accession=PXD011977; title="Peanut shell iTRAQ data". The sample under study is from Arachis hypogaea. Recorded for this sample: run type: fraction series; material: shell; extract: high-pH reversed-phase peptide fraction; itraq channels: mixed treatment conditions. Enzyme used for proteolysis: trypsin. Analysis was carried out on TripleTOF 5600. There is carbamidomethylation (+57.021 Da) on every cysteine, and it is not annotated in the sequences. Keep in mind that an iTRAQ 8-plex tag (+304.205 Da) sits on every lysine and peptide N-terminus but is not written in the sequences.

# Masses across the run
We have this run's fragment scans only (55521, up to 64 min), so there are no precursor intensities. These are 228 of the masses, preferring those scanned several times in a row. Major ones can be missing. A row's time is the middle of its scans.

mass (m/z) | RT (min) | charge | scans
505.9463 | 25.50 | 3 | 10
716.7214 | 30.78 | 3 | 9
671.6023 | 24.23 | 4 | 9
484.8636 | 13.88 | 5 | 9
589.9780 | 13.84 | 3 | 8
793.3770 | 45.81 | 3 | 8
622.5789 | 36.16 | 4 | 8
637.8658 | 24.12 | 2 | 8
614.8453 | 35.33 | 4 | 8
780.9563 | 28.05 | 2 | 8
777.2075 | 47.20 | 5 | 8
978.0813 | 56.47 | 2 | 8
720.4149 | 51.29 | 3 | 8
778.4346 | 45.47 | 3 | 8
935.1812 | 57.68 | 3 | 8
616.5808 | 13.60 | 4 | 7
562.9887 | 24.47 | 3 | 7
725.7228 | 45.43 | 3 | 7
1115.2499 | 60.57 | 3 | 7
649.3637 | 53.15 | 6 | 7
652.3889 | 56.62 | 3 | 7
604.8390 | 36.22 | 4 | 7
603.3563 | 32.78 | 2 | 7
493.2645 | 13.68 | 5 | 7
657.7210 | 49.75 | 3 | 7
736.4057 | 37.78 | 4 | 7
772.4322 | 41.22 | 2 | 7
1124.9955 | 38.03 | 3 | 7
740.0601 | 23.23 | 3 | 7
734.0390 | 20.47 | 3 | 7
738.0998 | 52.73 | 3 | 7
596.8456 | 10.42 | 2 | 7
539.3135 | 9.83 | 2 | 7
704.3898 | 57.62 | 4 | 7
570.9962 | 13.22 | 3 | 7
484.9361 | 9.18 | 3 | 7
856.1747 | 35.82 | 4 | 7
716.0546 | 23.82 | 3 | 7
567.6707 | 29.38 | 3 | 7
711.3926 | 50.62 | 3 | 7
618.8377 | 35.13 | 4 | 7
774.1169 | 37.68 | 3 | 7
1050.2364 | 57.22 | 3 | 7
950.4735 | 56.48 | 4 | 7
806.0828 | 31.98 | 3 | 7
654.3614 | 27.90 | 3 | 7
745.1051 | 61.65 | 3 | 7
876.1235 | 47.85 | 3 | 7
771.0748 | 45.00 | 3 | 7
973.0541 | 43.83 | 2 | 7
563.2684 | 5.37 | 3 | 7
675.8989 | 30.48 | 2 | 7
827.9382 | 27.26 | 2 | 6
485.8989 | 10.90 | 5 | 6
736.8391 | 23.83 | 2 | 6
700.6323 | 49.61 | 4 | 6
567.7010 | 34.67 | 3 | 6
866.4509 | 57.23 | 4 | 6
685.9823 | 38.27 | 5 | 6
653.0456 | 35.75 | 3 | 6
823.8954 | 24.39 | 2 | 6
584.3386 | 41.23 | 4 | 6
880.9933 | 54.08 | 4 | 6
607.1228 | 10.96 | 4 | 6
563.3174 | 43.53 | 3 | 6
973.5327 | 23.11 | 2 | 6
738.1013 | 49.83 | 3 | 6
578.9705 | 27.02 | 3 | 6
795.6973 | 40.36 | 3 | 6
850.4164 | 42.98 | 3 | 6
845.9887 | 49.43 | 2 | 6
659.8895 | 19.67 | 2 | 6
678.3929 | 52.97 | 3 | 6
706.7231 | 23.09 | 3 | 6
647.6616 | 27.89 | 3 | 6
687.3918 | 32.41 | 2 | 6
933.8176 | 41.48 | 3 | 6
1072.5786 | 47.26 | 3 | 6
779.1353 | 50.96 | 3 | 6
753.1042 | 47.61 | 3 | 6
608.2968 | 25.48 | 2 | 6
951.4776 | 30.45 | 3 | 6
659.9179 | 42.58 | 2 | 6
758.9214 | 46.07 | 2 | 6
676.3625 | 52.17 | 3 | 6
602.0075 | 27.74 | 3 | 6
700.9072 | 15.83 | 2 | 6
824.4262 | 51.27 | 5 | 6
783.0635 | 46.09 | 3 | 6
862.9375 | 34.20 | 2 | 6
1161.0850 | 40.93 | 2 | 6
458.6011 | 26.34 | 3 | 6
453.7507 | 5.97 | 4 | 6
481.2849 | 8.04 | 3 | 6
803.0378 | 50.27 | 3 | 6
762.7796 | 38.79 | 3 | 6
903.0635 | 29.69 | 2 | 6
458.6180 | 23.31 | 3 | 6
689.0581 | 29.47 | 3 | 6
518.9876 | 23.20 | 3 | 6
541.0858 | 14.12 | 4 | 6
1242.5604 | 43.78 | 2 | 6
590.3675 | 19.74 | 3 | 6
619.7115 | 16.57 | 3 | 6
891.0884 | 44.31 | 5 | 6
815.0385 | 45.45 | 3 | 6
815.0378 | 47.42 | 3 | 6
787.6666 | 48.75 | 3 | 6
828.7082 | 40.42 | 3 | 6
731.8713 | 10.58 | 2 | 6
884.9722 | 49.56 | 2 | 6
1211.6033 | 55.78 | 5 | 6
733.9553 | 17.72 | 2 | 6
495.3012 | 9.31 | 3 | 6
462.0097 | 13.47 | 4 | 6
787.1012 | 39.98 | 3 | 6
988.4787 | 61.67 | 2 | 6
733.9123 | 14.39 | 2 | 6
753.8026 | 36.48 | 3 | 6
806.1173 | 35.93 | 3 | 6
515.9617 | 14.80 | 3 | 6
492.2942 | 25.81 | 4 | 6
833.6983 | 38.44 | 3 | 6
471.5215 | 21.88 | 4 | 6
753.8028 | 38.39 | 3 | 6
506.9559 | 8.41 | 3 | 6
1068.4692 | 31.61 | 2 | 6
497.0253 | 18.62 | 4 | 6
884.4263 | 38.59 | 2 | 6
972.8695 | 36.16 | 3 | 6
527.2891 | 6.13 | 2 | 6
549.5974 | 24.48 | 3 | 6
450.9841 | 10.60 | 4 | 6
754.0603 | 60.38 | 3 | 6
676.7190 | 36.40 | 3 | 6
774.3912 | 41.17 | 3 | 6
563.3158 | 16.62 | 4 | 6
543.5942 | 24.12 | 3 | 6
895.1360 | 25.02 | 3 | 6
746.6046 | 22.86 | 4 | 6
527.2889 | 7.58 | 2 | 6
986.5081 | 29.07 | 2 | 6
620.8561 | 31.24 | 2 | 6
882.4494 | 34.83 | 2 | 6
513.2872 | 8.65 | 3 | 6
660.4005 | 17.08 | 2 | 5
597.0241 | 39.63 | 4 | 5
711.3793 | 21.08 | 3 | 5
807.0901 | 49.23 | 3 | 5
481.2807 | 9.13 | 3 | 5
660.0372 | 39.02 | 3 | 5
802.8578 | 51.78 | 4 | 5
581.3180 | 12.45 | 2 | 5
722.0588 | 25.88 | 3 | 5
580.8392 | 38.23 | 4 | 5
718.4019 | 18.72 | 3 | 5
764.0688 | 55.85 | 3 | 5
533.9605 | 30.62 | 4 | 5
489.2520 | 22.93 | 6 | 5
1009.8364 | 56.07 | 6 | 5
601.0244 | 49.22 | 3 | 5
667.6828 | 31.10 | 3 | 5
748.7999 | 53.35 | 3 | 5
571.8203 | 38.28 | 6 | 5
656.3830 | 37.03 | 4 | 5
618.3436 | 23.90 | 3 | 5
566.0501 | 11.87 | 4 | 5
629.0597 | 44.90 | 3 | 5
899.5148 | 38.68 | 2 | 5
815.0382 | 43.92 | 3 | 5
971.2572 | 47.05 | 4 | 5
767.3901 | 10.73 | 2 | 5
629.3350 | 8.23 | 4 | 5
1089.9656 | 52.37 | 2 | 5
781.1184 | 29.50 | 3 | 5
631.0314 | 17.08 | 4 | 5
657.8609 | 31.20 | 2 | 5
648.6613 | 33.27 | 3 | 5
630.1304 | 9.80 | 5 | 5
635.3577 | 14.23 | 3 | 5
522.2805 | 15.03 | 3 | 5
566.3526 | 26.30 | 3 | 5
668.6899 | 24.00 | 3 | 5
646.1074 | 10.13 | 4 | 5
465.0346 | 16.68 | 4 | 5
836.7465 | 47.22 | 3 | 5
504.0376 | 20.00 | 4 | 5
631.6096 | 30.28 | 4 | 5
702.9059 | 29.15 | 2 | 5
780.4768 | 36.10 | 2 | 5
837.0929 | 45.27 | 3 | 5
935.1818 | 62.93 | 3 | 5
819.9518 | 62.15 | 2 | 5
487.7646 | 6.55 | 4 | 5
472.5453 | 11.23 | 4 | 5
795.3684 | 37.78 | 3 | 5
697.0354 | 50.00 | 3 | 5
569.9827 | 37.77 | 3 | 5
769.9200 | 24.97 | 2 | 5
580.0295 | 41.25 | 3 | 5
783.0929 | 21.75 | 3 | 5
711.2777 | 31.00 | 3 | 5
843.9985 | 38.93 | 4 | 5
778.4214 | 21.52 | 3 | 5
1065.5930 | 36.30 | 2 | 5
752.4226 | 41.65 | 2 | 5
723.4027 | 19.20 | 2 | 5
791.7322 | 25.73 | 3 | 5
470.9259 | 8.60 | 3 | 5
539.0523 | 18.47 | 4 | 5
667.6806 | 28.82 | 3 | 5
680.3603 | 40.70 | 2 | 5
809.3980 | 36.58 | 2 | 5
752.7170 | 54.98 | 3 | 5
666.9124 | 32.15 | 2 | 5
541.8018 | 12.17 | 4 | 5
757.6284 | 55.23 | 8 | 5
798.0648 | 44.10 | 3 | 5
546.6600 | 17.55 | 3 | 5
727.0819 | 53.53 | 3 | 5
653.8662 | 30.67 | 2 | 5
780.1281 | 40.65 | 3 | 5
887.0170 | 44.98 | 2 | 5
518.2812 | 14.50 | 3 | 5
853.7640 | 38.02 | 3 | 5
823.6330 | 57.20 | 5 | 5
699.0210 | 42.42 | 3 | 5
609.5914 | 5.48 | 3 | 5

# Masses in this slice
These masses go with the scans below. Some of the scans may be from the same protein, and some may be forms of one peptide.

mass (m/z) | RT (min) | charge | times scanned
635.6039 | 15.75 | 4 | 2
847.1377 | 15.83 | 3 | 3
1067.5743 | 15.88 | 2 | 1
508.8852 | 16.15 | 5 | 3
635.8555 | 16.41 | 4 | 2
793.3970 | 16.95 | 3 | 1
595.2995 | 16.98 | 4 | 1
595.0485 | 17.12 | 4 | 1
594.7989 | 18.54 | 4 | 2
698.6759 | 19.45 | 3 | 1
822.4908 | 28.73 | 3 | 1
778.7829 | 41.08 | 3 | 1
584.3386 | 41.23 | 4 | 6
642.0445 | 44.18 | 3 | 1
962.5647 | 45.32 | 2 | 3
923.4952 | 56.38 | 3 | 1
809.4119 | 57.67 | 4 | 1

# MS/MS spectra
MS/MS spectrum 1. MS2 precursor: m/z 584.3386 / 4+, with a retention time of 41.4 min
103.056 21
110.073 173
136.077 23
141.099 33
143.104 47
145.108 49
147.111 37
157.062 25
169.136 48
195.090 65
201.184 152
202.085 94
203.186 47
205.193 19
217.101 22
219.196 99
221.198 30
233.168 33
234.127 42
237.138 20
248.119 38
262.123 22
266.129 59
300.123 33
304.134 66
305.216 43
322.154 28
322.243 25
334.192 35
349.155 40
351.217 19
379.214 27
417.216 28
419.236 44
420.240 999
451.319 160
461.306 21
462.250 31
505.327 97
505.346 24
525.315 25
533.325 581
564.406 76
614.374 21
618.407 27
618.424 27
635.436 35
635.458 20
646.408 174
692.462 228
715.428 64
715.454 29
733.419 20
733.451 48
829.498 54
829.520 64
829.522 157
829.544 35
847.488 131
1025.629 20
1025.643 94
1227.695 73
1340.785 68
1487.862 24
Ion assignments: immonium H 110.073, int(HG) 195.090, int(SN) 202.085, tag ion 305.216, b1 420.240, y1 451.319, int(PVHGA) 462.250, a2 505.327, b2 533.325, y2 564.406, y3 635.436, b3 646.408, y4 692.462, b4-H2O 715.428, y5 829.520, b5 847.488, y7 1025.643, y9 1227.695, y10 1340.785, y11 1487.862
Interpretation: DLISNFLSDPVHGAIK
Probability correct: 99%
Next best: -

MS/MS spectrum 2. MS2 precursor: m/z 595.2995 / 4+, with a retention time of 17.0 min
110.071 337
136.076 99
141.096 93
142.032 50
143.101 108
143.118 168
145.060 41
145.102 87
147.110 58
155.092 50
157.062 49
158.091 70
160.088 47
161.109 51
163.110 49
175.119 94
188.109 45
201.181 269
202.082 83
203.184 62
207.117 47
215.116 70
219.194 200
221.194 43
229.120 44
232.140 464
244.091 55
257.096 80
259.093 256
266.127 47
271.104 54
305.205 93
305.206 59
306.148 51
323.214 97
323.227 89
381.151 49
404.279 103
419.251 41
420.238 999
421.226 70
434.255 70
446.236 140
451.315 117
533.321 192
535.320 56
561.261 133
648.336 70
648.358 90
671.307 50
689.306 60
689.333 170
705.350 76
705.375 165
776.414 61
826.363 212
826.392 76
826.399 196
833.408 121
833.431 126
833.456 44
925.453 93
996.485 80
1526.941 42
Ion assignments: immonium H 110.071, y1-NH3 158.091, y1 175.119, int(NS) 202.082, y2-NH3 215.116, int(IN(deam)) 229.120, y2 232.140, int(QD) 244.091, int(HQ) 266.127, int(SFA) 306.148, int(HQD) 381.151, b1 420.238, y4 446.236, b2 533.321, y5 561.261, b3 648.358, y6-H2O 671.307, y6 689.333, b4 705.375, b5 776.414, y7 826.392, b6 833.431, y8 925.453, y9 996.485
Interpretation: DIN(deam)GAGINSSFAVHQDVDGR at M+1
Probability correct: 85%
Next best: -

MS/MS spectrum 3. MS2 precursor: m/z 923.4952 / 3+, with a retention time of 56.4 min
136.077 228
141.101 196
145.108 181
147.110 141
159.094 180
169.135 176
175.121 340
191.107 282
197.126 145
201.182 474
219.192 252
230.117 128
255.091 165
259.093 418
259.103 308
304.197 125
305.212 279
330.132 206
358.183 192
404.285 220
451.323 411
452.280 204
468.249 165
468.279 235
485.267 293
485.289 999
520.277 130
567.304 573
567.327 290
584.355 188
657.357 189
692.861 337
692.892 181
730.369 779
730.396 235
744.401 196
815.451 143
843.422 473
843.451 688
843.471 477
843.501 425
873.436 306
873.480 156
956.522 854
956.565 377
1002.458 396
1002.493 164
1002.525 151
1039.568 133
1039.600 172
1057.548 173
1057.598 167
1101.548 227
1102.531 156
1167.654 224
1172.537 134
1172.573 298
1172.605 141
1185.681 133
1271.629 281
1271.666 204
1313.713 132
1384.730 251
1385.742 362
Ion assignments: immonium Y 136.077, y1 175.121, int(VP) 197.126, int(EE) 259.093, tag ion 305.212, b1 452.280, y4-NH3 468.249, y4 485.289, b2 567.304, y5-NH3 567.327, y5 584.355, y12^2 692.861, b3 730.369, b4 843.451, y7 873.436, b5 956.522, y8 1002.458, b6-H2O 1039.568, b6 1057.598, y9 1101.548, b7-H2O 1167.654, y10 1172.573, y11 1271.629, b8 1313.713, b9 1384.730, b9 iso1 1385.742
Interpretation: FDYILTQQALVAVEECVPVNR
Probability correct: 99%
Next best: -

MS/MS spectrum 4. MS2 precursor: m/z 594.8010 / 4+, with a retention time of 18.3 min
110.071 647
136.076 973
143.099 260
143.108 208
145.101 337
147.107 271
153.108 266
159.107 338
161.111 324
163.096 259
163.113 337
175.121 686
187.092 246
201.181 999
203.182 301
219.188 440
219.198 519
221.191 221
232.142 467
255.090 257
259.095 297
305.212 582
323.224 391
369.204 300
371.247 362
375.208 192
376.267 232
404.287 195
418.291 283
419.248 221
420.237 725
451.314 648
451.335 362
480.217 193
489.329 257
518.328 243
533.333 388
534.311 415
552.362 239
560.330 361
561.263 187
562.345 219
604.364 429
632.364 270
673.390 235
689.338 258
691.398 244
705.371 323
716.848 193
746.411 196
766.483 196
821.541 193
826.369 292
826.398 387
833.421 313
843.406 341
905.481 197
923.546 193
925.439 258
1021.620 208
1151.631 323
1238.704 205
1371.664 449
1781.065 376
Ion assignments: immonium H 110.071, y1 175.121, y2 232.142, tag ion 305.212, b1 420.237, b2 533.333, y5 561.263, y7 826.369, y8 925.439
Interpretation: DINGAGINSSFAVHQDVDGR
Probability correct: 90%
Next best: -

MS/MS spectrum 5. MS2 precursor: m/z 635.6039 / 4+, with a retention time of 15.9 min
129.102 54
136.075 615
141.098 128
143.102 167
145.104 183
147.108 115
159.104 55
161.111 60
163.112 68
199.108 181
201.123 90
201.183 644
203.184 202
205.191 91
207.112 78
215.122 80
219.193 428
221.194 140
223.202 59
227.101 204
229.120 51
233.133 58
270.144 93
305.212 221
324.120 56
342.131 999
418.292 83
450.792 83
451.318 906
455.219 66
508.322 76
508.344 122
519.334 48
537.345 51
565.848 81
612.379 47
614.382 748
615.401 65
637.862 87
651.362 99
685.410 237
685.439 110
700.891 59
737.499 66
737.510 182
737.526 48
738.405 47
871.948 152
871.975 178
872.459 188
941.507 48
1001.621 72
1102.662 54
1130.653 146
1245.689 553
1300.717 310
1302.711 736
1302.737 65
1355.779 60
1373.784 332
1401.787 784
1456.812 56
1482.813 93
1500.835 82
Ion assignments: immonium Y 136.075, tag ion 305.212, int(PED-H2O) 324.120, int(PED) 342.131, b2^2 450.792, y1 451.318, b4^2 565.848, y2 614.382, b6^2 651.362, y3 685.410, b7^2 700.891, b1 737.510, b3 1001.621, a4 1102.662, b4 1130.653
Interpretation: KYTENGVPEDLAYK
Probability correct: 90%
Next best: -

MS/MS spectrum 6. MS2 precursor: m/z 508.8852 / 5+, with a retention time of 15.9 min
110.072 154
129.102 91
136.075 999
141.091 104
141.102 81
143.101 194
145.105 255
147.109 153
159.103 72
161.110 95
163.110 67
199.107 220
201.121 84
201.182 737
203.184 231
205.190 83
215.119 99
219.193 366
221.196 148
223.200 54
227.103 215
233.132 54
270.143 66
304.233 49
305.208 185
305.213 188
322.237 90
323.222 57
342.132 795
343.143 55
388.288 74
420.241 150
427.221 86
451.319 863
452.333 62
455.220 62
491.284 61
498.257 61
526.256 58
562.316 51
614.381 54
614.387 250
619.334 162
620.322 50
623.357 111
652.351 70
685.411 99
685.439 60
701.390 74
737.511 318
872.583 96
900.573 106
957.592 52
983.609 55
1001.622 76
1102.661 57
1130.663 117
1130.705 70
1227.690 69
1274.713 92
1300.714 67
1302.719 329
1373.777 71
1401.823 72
Against scan 5, this peptide measures about 1.00 Da heavier. The peaks in common include that scan's b1, b3, b4, y1, y2 and y3. Moved by the same mass, divided by the ion's charge: scan 5's b7^2 to 701.390.
Ion assignments: immonium Y 136.075, tag ion 305.213, y1 451.319, y2 614.381, b5^2 623.357, y3 685.411, b7^2 701.390, b1 737.511, a2 872.583, b2 900.573, b3-H2O 983.609, b3 1001.622, b4 1130.663, b5-H2O 1227.690, a6 1274.713, b6 1302.719
Interpretation: KYTEN(deam)GVPEDLAYK
Probability correct: 98%
Next best: -

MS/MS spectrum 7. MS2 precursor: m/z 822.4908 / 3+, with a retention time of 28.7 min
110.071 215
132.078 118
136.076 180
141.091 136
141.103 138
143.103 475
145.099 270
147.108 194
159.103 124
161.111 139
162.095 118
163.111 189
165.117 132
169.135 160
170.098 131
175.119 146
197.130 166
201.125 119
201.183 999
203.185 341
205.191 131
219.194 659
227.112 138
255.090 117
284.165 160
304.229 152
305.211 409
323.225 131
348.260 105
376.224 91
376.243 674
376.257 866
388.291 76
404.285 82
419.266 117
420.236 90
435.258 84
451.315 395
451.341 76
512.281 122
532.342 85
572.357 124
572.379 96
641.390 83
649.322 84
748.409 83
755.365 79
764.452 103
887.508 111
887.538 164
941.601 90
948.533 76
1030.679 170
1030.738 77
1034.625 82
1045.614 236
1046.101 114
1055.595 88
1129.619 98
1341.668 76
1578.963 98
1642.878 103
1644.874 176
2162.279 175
Ion assignments: tag ion 305.211, a1 348.260, b1 376.243, y1 451.315, b3 572.379, b4-H2O 641.390, b6 887.508, y3 1030.679, y13^2 1045.614, y8 1578.963
Interpretation: APVSLDFNTSVFKK
Probability correct: 90%
Next best: -

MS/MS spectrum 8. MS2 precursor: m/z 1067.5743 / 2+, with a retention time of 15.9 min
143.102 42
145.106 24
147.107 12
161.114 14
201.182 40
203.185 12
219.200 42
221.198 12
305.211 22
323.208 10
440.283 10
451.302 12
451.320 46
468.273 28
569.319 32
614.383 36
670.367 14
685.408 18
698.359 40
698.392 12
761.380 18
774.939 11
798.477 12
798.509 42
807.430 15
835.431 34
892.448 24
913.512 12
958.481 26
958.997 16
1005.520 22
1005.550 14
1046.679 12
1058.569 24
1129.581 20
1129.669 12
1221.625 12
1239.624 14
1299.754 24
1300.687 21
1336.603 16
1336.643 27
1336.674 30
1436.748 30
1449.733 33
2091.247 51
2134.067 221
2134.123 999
Ion assignments: tag ion 305.211, a1 440.283, y1 451.320, b1 468.273, b2 569.319, y2 614.383, a3 670.367, y3 685.408, b3 698.359, y4 798.509, a4 807.430, b4 835.431, b5 892.448, y5 913.512, b6 1005.520, p-H2O^2 1058.569, b8 1221.625, b9 1336.643, y10 1436.748, b10 1449.733, p 2134.123
Interpretation: YTEHGISEDLAYK
Probability correct: 99%
Next best: -

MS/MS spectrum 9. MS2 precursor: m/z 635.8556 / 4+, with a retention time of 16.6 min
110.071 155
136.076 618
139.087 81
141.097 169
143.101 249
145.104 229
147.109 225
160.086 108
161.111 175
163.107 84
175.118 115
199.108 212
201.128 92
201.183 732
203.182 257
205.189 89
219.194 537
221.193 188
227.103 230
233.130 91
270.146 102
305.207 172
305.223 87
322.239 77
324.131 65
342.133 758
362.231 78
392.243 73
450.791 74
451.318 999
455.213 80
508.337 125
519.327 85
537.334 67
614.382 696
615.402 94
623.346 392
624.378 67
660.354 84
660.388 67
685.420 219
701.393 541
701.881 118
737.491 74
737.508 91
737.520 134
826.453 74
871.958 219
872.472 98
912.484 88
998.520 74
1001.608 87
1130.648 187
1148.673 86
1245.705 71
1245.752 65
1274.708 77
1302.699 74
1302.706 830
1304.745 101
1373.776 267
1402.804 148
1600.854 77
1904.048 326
The same neutral mass as scan 6, at another charge. Recurring here: that scan's b3, b4, b5^2, b6, b7^2, y1, y2 and y3.
Ion assignments: immonium Y 136.076, b2^2 450.791, y1 451.318, int(PEDL) 455.213, y2 614.382, b5^2 623.346, y3 685.420, b7^2 701.393, b1 737.508, b10^2 871.958, b3 1001.608, b4 1130.648, b5 1245.705, b6 1302.706
Interpretation: KYTEN(deam)GVPEDLAYK
Probability correct: 98%
Next best: -

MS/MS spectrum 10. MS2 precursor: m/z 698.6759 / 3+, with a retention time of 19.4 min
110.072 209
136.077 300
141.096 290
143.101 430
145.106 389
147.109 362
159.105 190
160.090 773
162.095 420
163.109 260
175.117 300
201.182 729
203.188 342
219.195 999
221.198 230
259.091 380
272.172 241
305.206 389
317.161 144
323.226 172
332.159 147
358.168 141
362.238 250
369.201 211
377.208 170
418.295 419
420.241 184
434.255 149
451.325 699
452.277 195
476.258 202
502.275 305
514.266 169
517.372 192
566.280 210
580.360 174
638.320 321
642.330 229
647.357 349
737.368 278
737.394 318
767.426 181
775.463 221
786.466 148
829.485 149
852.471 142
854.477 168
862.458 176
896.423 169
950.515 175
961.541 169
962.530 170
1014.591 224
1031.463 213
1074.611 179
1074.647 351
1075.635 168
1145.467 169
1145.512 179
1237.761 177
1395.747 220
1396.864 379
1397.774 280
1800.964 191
Ion assignments: immonium H 110.072, y1 175.117, b1 362.238, y4 514.266, b3 638.320, b4 737.368, b5-CH4SO 786.466, y9 1145.467
Interpretation: GM(ox)EVLVNMEEQHMAR
Probability correct: 55%
Next best: -

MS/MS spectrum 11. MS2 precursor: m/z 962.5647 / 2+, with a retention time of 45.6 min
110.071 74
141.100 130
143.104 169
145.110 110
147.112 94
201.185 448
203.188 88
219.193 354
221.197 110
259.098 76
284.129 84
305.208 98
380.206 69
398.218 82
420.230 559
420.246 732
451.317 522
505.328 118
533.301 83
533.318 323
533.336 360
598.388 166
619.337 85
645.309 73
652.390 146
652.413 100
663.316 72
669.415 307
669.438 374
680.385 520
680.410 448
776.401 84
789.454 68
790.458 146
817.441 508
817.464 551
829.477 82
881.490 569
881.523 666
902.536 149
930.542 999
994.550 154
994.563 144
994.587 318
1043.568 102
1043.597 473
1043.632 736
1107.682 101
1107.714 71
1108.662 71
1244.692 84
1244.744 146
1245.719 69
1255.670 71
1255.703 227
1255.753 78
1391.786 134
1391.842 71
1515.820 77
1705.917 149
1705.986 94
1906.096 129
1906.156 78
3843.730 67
Ion assignments: immonium H 110.071, int(LFH) 398.218, b1 420.246, y1 451.317, a2 505.328, b2 533.318, y2 598.388, b8-H2O^2 619.337, a3 652.390, y3 669.415, b3 680.385, a4 789.454, b4 817.441, y5 881.490, a5 902.536, b5 930.542, y6 994.587, b6 1043.632, y7 1107.682, y8 1244.744, b8 1255.703, y9 1391.786
Interpretation: DLFHLLPDAFK
Probability correct: 99%
Next best: -

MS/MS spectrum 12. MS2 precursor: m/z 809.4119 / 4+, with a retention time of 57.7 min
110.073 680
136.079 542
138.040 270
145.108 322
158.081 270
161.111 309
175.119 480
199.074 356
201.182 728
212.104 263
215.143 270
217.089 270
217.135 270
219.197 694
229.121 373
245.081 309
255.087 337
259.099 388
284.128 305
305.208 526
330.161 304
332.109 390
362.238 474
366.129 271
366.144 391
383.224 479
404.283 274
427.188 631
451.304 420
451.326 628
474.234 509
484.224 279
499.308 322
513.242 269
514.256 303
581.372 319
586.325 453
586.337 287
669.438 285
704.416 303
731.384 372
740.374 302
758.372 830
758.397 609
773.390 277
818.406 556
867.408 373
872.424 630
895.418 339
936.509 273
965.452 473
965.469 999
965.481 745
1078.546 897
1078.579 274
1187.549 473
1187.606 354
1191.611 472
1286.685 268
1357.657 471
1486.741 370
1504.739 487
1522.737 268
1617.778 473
Ion assignments: immonium H 110.073, y1 175.119, int(N(deam)ES) 332.109, b1 362.238, b6-H2O^2 474.234, y4 514.256, b3 586.325, b4-H2O 731.384, y6 758.372, b12^2 818.406, y7 872.424, b6 965.469, b7 1078.546, y10 1187.549, b8 1191.611, y12 1357.657, b24-NH3^2 1486.741, b11-H2O 1504.739, b11 1522.737, b12-H2O 1617.778
Interpretation: GHSYSEIIN(deam)ESLIEAVDSLNPFMHAR
Probability correct: 45%
Next best: GHSYSEIINESLIEAVDSLNPFMHAR at M+1 (confidence 45%)
The extra dalton could be deamidation or an isotope peak.

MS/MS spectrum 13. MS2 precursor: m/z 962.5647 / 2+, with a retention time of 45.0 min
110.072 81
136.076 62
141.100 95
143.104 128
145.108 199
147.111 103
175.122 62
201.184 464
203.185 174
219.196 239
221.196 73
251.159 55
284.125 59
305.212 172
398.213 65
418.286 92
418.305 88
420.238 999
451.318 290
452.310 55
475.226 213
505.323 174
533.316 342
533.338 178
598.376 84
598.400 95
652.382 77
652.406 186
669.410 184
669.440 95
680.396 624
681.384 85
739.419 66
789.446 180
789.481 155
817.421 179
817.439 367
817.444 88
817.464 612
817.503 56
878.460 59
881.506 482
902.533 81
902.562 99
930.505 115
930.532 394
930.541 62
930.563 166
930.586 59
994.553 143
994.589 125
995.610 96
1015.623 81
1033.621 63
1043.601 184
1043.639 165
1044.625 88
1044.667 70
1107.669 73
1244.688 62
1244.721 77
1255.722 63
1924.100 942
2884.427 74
Same precursor as scan 11. Shared peaks include that scan's b5, b8, y1, y2, y5, y6, y7 and y8.
Ion assignments: immonium H 110.072, int(PDA) 284.125, tag ion 305.212, b1 420.238, y1 451.318, a2 505.323, b2 533.316, y2 598.376, a3 652.406, b3 680.396, b4 817.444, y5 881.506, a5 902.533, b5 930.532, y6 994.589, a6 1015.623, b6 1043.601, y7 1107.669, y8 1244.721, b8 1255.722, p 1924.100
Interpretation: DLFHLLPDAFK
Probability correct: 99%
Next best: -

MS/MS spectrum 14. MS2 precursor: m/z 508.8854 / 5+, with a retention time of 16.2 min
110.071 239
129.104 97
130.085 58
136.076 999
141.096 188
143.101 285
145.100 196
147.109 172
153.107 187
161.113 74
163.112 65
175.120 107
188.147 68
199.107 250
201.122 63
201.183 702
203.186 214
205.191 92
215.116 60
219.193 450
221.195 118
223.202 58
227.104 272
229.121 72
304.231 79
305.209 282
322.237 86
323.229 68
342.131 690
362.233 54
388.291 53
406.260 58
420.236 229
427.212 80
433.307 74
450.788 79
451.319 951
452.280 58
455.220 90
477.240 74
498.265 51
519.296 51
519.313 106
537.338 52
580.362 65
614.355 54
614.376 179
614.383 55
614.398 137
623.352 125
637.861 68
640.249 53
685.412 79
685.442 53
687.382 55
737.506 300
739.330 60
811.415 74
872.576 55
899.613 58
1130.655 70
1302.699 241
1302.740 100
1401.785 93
Same precursor as scan 6 and at about the same time. The peaks in common include that scan's b1, b4, b5^2, b6, y1, y2 and y3.
Ion assignments: immonium Y 136.076, tag ion 305.209, y1-H2O 433.307, b2^2 450.788, y1 451.319, b5-H2O^2 614.355, y2 614.383, b5^2 623.352, y3 685.412, b1 737.506, a2 872.576, b4 1130.655, b6 1302.699, b7 1401.785
Interpretation: KYTEN(deam)GVPEDLAYK
Probability correct: 98%
Next best: -

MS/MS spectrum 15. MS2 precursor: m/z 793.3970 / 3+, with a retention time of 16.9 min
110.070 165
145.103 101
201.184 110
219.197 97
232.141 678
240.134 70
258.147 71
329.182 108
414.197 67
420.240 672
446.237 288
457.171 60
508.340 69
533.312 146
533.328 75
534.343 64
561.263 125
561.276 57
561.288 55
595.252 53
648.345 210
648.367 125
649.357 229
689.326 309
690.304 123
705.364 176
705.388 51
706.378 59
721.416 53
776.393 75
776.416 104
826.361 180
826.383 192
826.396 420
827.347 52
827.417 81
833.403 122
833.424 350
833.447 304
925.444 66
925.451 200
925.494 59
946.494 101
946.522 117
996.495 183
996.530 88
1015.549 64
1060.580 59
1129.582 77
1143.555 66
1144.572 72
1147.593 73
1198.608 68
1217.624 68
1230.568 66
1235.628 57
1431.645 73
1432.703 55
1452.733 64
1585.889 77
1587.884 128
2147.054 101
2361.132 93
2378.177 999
Ion assignments: immonium H 110.070, y2 232.141, b1 420.240, y4 446.237, b2 533.328, y5 561.263, b3 648.345, y6 689.326, b4 705.364, b5 776.416, y7 826.383, b6 833.424, y8 925.451, b7 946.522, y9 996.495, b9-H2O 1129.582, y10 1143.555, b9 1147.593, y11 1230.568, y13 1431.645, b12 1452.733
Interpretation: DIN(deam)GAGINSSFAVHQDVDGR at M+1
Probability correct: 90%
Next best: -

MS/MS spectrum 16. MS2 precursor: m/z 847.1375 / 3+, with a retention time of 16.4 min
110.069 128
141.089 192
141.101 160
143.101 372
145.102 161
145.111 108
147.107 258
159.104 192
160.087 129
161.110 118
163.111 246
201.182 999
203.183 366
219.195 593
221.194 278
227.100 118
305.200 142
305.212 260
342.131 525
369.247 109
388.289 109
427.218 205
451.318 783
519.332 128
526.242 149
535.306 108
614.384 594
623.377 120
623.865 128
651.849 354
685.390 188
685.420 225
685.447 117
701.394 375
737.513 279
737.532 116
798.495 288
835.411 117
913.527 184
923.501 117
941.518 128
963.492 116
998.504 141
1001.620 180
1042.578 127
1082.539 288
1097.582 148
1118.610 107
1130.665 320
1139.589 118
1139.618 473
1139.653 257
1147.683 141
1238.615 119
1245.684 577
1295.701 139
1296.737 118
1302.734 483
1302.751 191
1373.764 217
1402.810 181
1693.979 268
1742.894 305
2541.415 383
The same neutral mass as scan 5, in a different charge state and at about the same time. The peaks in common include that scan's b1, b3, b4, y1, y2 and y3.
Ion assignments: tag ion 305.212, int(PED) 342.131, y1 451.318, y2 614.384, y3 685.420, b1 737.513, y4 798.495, y5 913.527, b3 1001.620, y6 1042.578, b4 1130.665, y7 1139.618, y9 1295.701
Interpretation: KYTENGVPEDLAYK
Probability correct: 90%
Next best: -

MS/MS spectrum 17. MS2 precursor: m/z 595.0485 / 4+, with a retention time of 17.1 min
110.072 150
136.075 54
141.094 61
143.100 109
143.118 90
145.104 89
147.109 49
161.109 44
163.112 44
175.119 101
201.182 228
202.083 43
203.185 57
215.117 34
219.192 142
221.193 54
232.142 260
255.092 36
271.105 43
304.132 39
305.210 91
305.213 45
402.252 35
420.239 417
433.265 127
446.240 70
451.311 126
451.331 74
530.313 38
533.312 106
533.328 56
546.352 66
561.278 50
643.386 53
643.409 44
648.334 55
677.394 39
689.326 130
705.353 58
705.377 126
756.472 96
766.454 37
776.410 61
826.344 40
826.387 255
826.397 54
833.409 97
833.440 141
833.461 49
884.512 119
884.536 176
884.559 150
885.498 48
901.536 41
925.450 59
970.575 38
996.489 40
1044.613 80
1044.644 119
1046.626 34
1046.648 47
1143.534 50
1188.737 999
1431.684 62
Against scan 4, the neutral mass is about 0.99 Da heavier. The peaks in common include that scan's b1, b2, y1, y2, y7 and y8.
Ion assignments: immonium H 110.072, y1 175.119, y2-NH3 215.117, y2 232.142, tag ion 305.213, b1 420.239, y4 446.240, b2 533.328, y5 561.278, y6 689.326, b4 705.377, b5 776.410, y7 826.387, b6 833.440, y8 925.450, y9 996.489, y13 1431.684
Interpretation: DIN(deam)GAGINSSFAVHQDVDGR
Probability correct: 95%
Next best: -

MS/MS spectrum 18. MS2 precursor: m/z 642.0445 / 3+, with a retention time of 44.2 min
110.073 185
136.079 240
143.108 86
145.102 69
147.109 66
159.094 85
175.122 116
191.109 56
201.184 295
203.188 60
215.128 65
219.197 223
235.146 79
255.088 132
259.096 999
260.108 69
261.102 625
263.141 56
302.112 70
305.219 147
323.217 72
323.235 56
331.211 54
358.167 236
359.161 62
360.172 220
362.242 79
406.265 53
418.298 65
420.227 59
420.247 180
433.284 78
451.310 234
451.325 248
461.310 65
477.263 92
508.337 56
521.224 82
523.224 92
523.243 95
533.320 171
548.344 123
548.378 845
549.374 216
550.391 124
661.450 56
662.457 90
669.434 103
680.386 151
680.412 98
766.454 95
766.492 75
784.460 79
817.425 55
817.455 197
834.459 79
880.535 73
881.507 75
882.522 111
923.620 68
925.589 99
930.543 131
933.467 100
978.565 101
The same neutral mass as scan 11, at another charge. The peaks in common include that scan's b1, b2, b3, b4, b5, y1 and y5.
Ion assignments: immonium H 110.073, b1 420.247, y1 451.325, b2 533.320, y3 669.434, b3 680.386, y4-H2O 766.454, y4 784.460, b4 817.455, y5 881.507, b5 930.543
Interpretation: DLFHLLPDAFK
Probability correct: 99%
Next best: -

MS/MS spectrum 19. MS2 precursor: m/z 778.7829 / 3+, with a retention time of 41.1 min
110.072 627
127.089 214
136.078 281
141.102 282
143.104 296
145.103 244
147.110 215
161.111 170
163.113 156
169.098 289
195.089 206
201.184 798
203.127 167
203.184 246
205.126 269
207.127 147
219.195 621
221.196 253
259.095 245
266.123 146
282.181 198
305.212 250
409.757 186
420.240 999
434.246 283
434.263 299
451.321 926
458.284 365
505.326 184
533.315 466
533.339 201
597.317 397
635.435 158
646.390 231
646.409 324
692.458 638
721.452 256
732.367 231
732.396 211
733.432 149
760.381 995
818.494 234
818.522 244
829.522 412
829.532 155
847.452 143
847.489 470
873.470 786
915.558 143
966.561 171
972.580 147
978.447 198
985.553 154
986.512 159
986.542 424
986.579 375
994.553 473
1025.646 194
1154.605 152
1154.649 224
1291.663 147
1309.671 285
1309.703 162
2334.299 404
Same neutral mass as scan 1, in a different charge state and at about the same time. Shared peaks include that scan's b2, b3, b5, y1, y3, y4, y5 and y7.
Ion assignments: immonium H 110.072, int(HGA) 266.123, tag ion 305.212, b1 420.240, y1 451.321, a2 505.326, b2 533.315, y3 635.435, b3 646.409, y4 692.458, b4 733.432, y5 829.522, b5 847.489, a6 966.561, b6 994.553, y7 1025.646, b9-H2O 1291.663, b9 1309.703
Interpretation: DLISNFLSDPVHGAIK
Probability correct: 99%
Next best: -

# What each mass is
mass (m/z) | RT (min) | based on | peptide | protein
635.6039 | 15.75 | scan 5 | KYTENGVPEDLAYK | Ketol-acid reductoisomerase, chloroplastic (A0A445BXM8)
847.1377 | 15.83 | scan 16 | KYTENGVPEDLAYK | Ketol-acid reductoisomerase, chloroplastic (A0A445BXM8)
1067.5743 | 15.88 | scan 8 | YTEHGISEDLAYK | a variant or close relative of Ketol-acid reductoisomerase, chloroplastic (A0A445BXM8)
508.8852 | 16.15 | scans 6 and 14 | KYTEN(deam)GVPEDLAYK | Ketol-acid reductoisomerase, chloroplastic (A0A445BXM8)
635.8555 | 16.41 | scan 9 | KYTEN(deam)GVPEDLAYK | Ketol-acid reductoisomerase, chloroplastic (A0A445BXM8)
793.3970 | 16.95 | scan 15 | DIN(deam)GAGINSSFAVHQDVDGR at M+1 | Ketol-acid reductoisomerase, chloroplastic (A0A445BXM8)
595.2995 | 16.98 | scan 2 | DIN(deam)GAGINSSFAVHQDVDGR at M+1 | Ketol-acid reductoisomerase, chloroplastic (A0A445BXM8)
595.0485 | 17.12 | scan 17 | DIN(deam)GAGINSSFAVHQDVDGR | Ketol-acid reductoisomerase, chloroplastic (A0A445BXM8)
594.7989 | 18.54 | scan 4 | DINGAGINSSFAVHQDVDGR | Ketol-acid reductoisomerase, chloroplastic (A0A445BXM8)
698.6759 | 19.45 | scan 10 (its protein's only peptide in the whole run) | GM(ox)EVLVNMEEQHMAR (uncertain) | BAHD acyltransferase (A0A444ZS56), if the peptide is right (rests on one peptide)
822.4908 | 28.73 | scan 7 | APVSLDFNTSVFKK | Ketol-acid reductoisomerase, chloroplastic (A0A445BXM8)
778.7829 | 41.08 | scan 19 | DLISNFLSDPVHGAIK | Ketol-acid reductoisomerase, chloroplastic (A0A445BXM8)
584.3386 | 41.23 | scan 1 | DLISNFLSDPVHGAIK | Ketol-acid reductoisomerase, chloroplastic (A0A445BXM8)
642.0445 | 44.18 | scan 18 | DLFHLLPDAFK | Ketol-acid reductoisomerase, chloroplastic (A0A445BXM8)
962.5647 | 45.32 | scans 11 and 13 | DLFHLLPDAFK | Ketol-acid reductoisomerase, chloroplastic (A0A445BXM8)
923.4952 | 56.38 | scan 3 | FDYILTQQALVAVEECVPVNR | Ketol-acid reductoisomerase, chloroplastic (A0A445BXM8)
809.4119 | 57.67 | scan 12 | GHSYSEIIN(deam)ESLIEAVDSLNPFMHAR (uncertain) | Ketol-acid reductoisomerase, chloroplastic (A0A445BXM8)

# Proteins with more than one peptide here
- Scans 1, 2, 3, 4, 5, 6, 7, 8, 9, 11, 12, 13, 14, 15, 16, 17, 18 and 19: 8 peptides of Ketol-acid reductoisomerase, chloroplastic (Ahy_A08g039902, A0A445BXM8) or of its close relatives.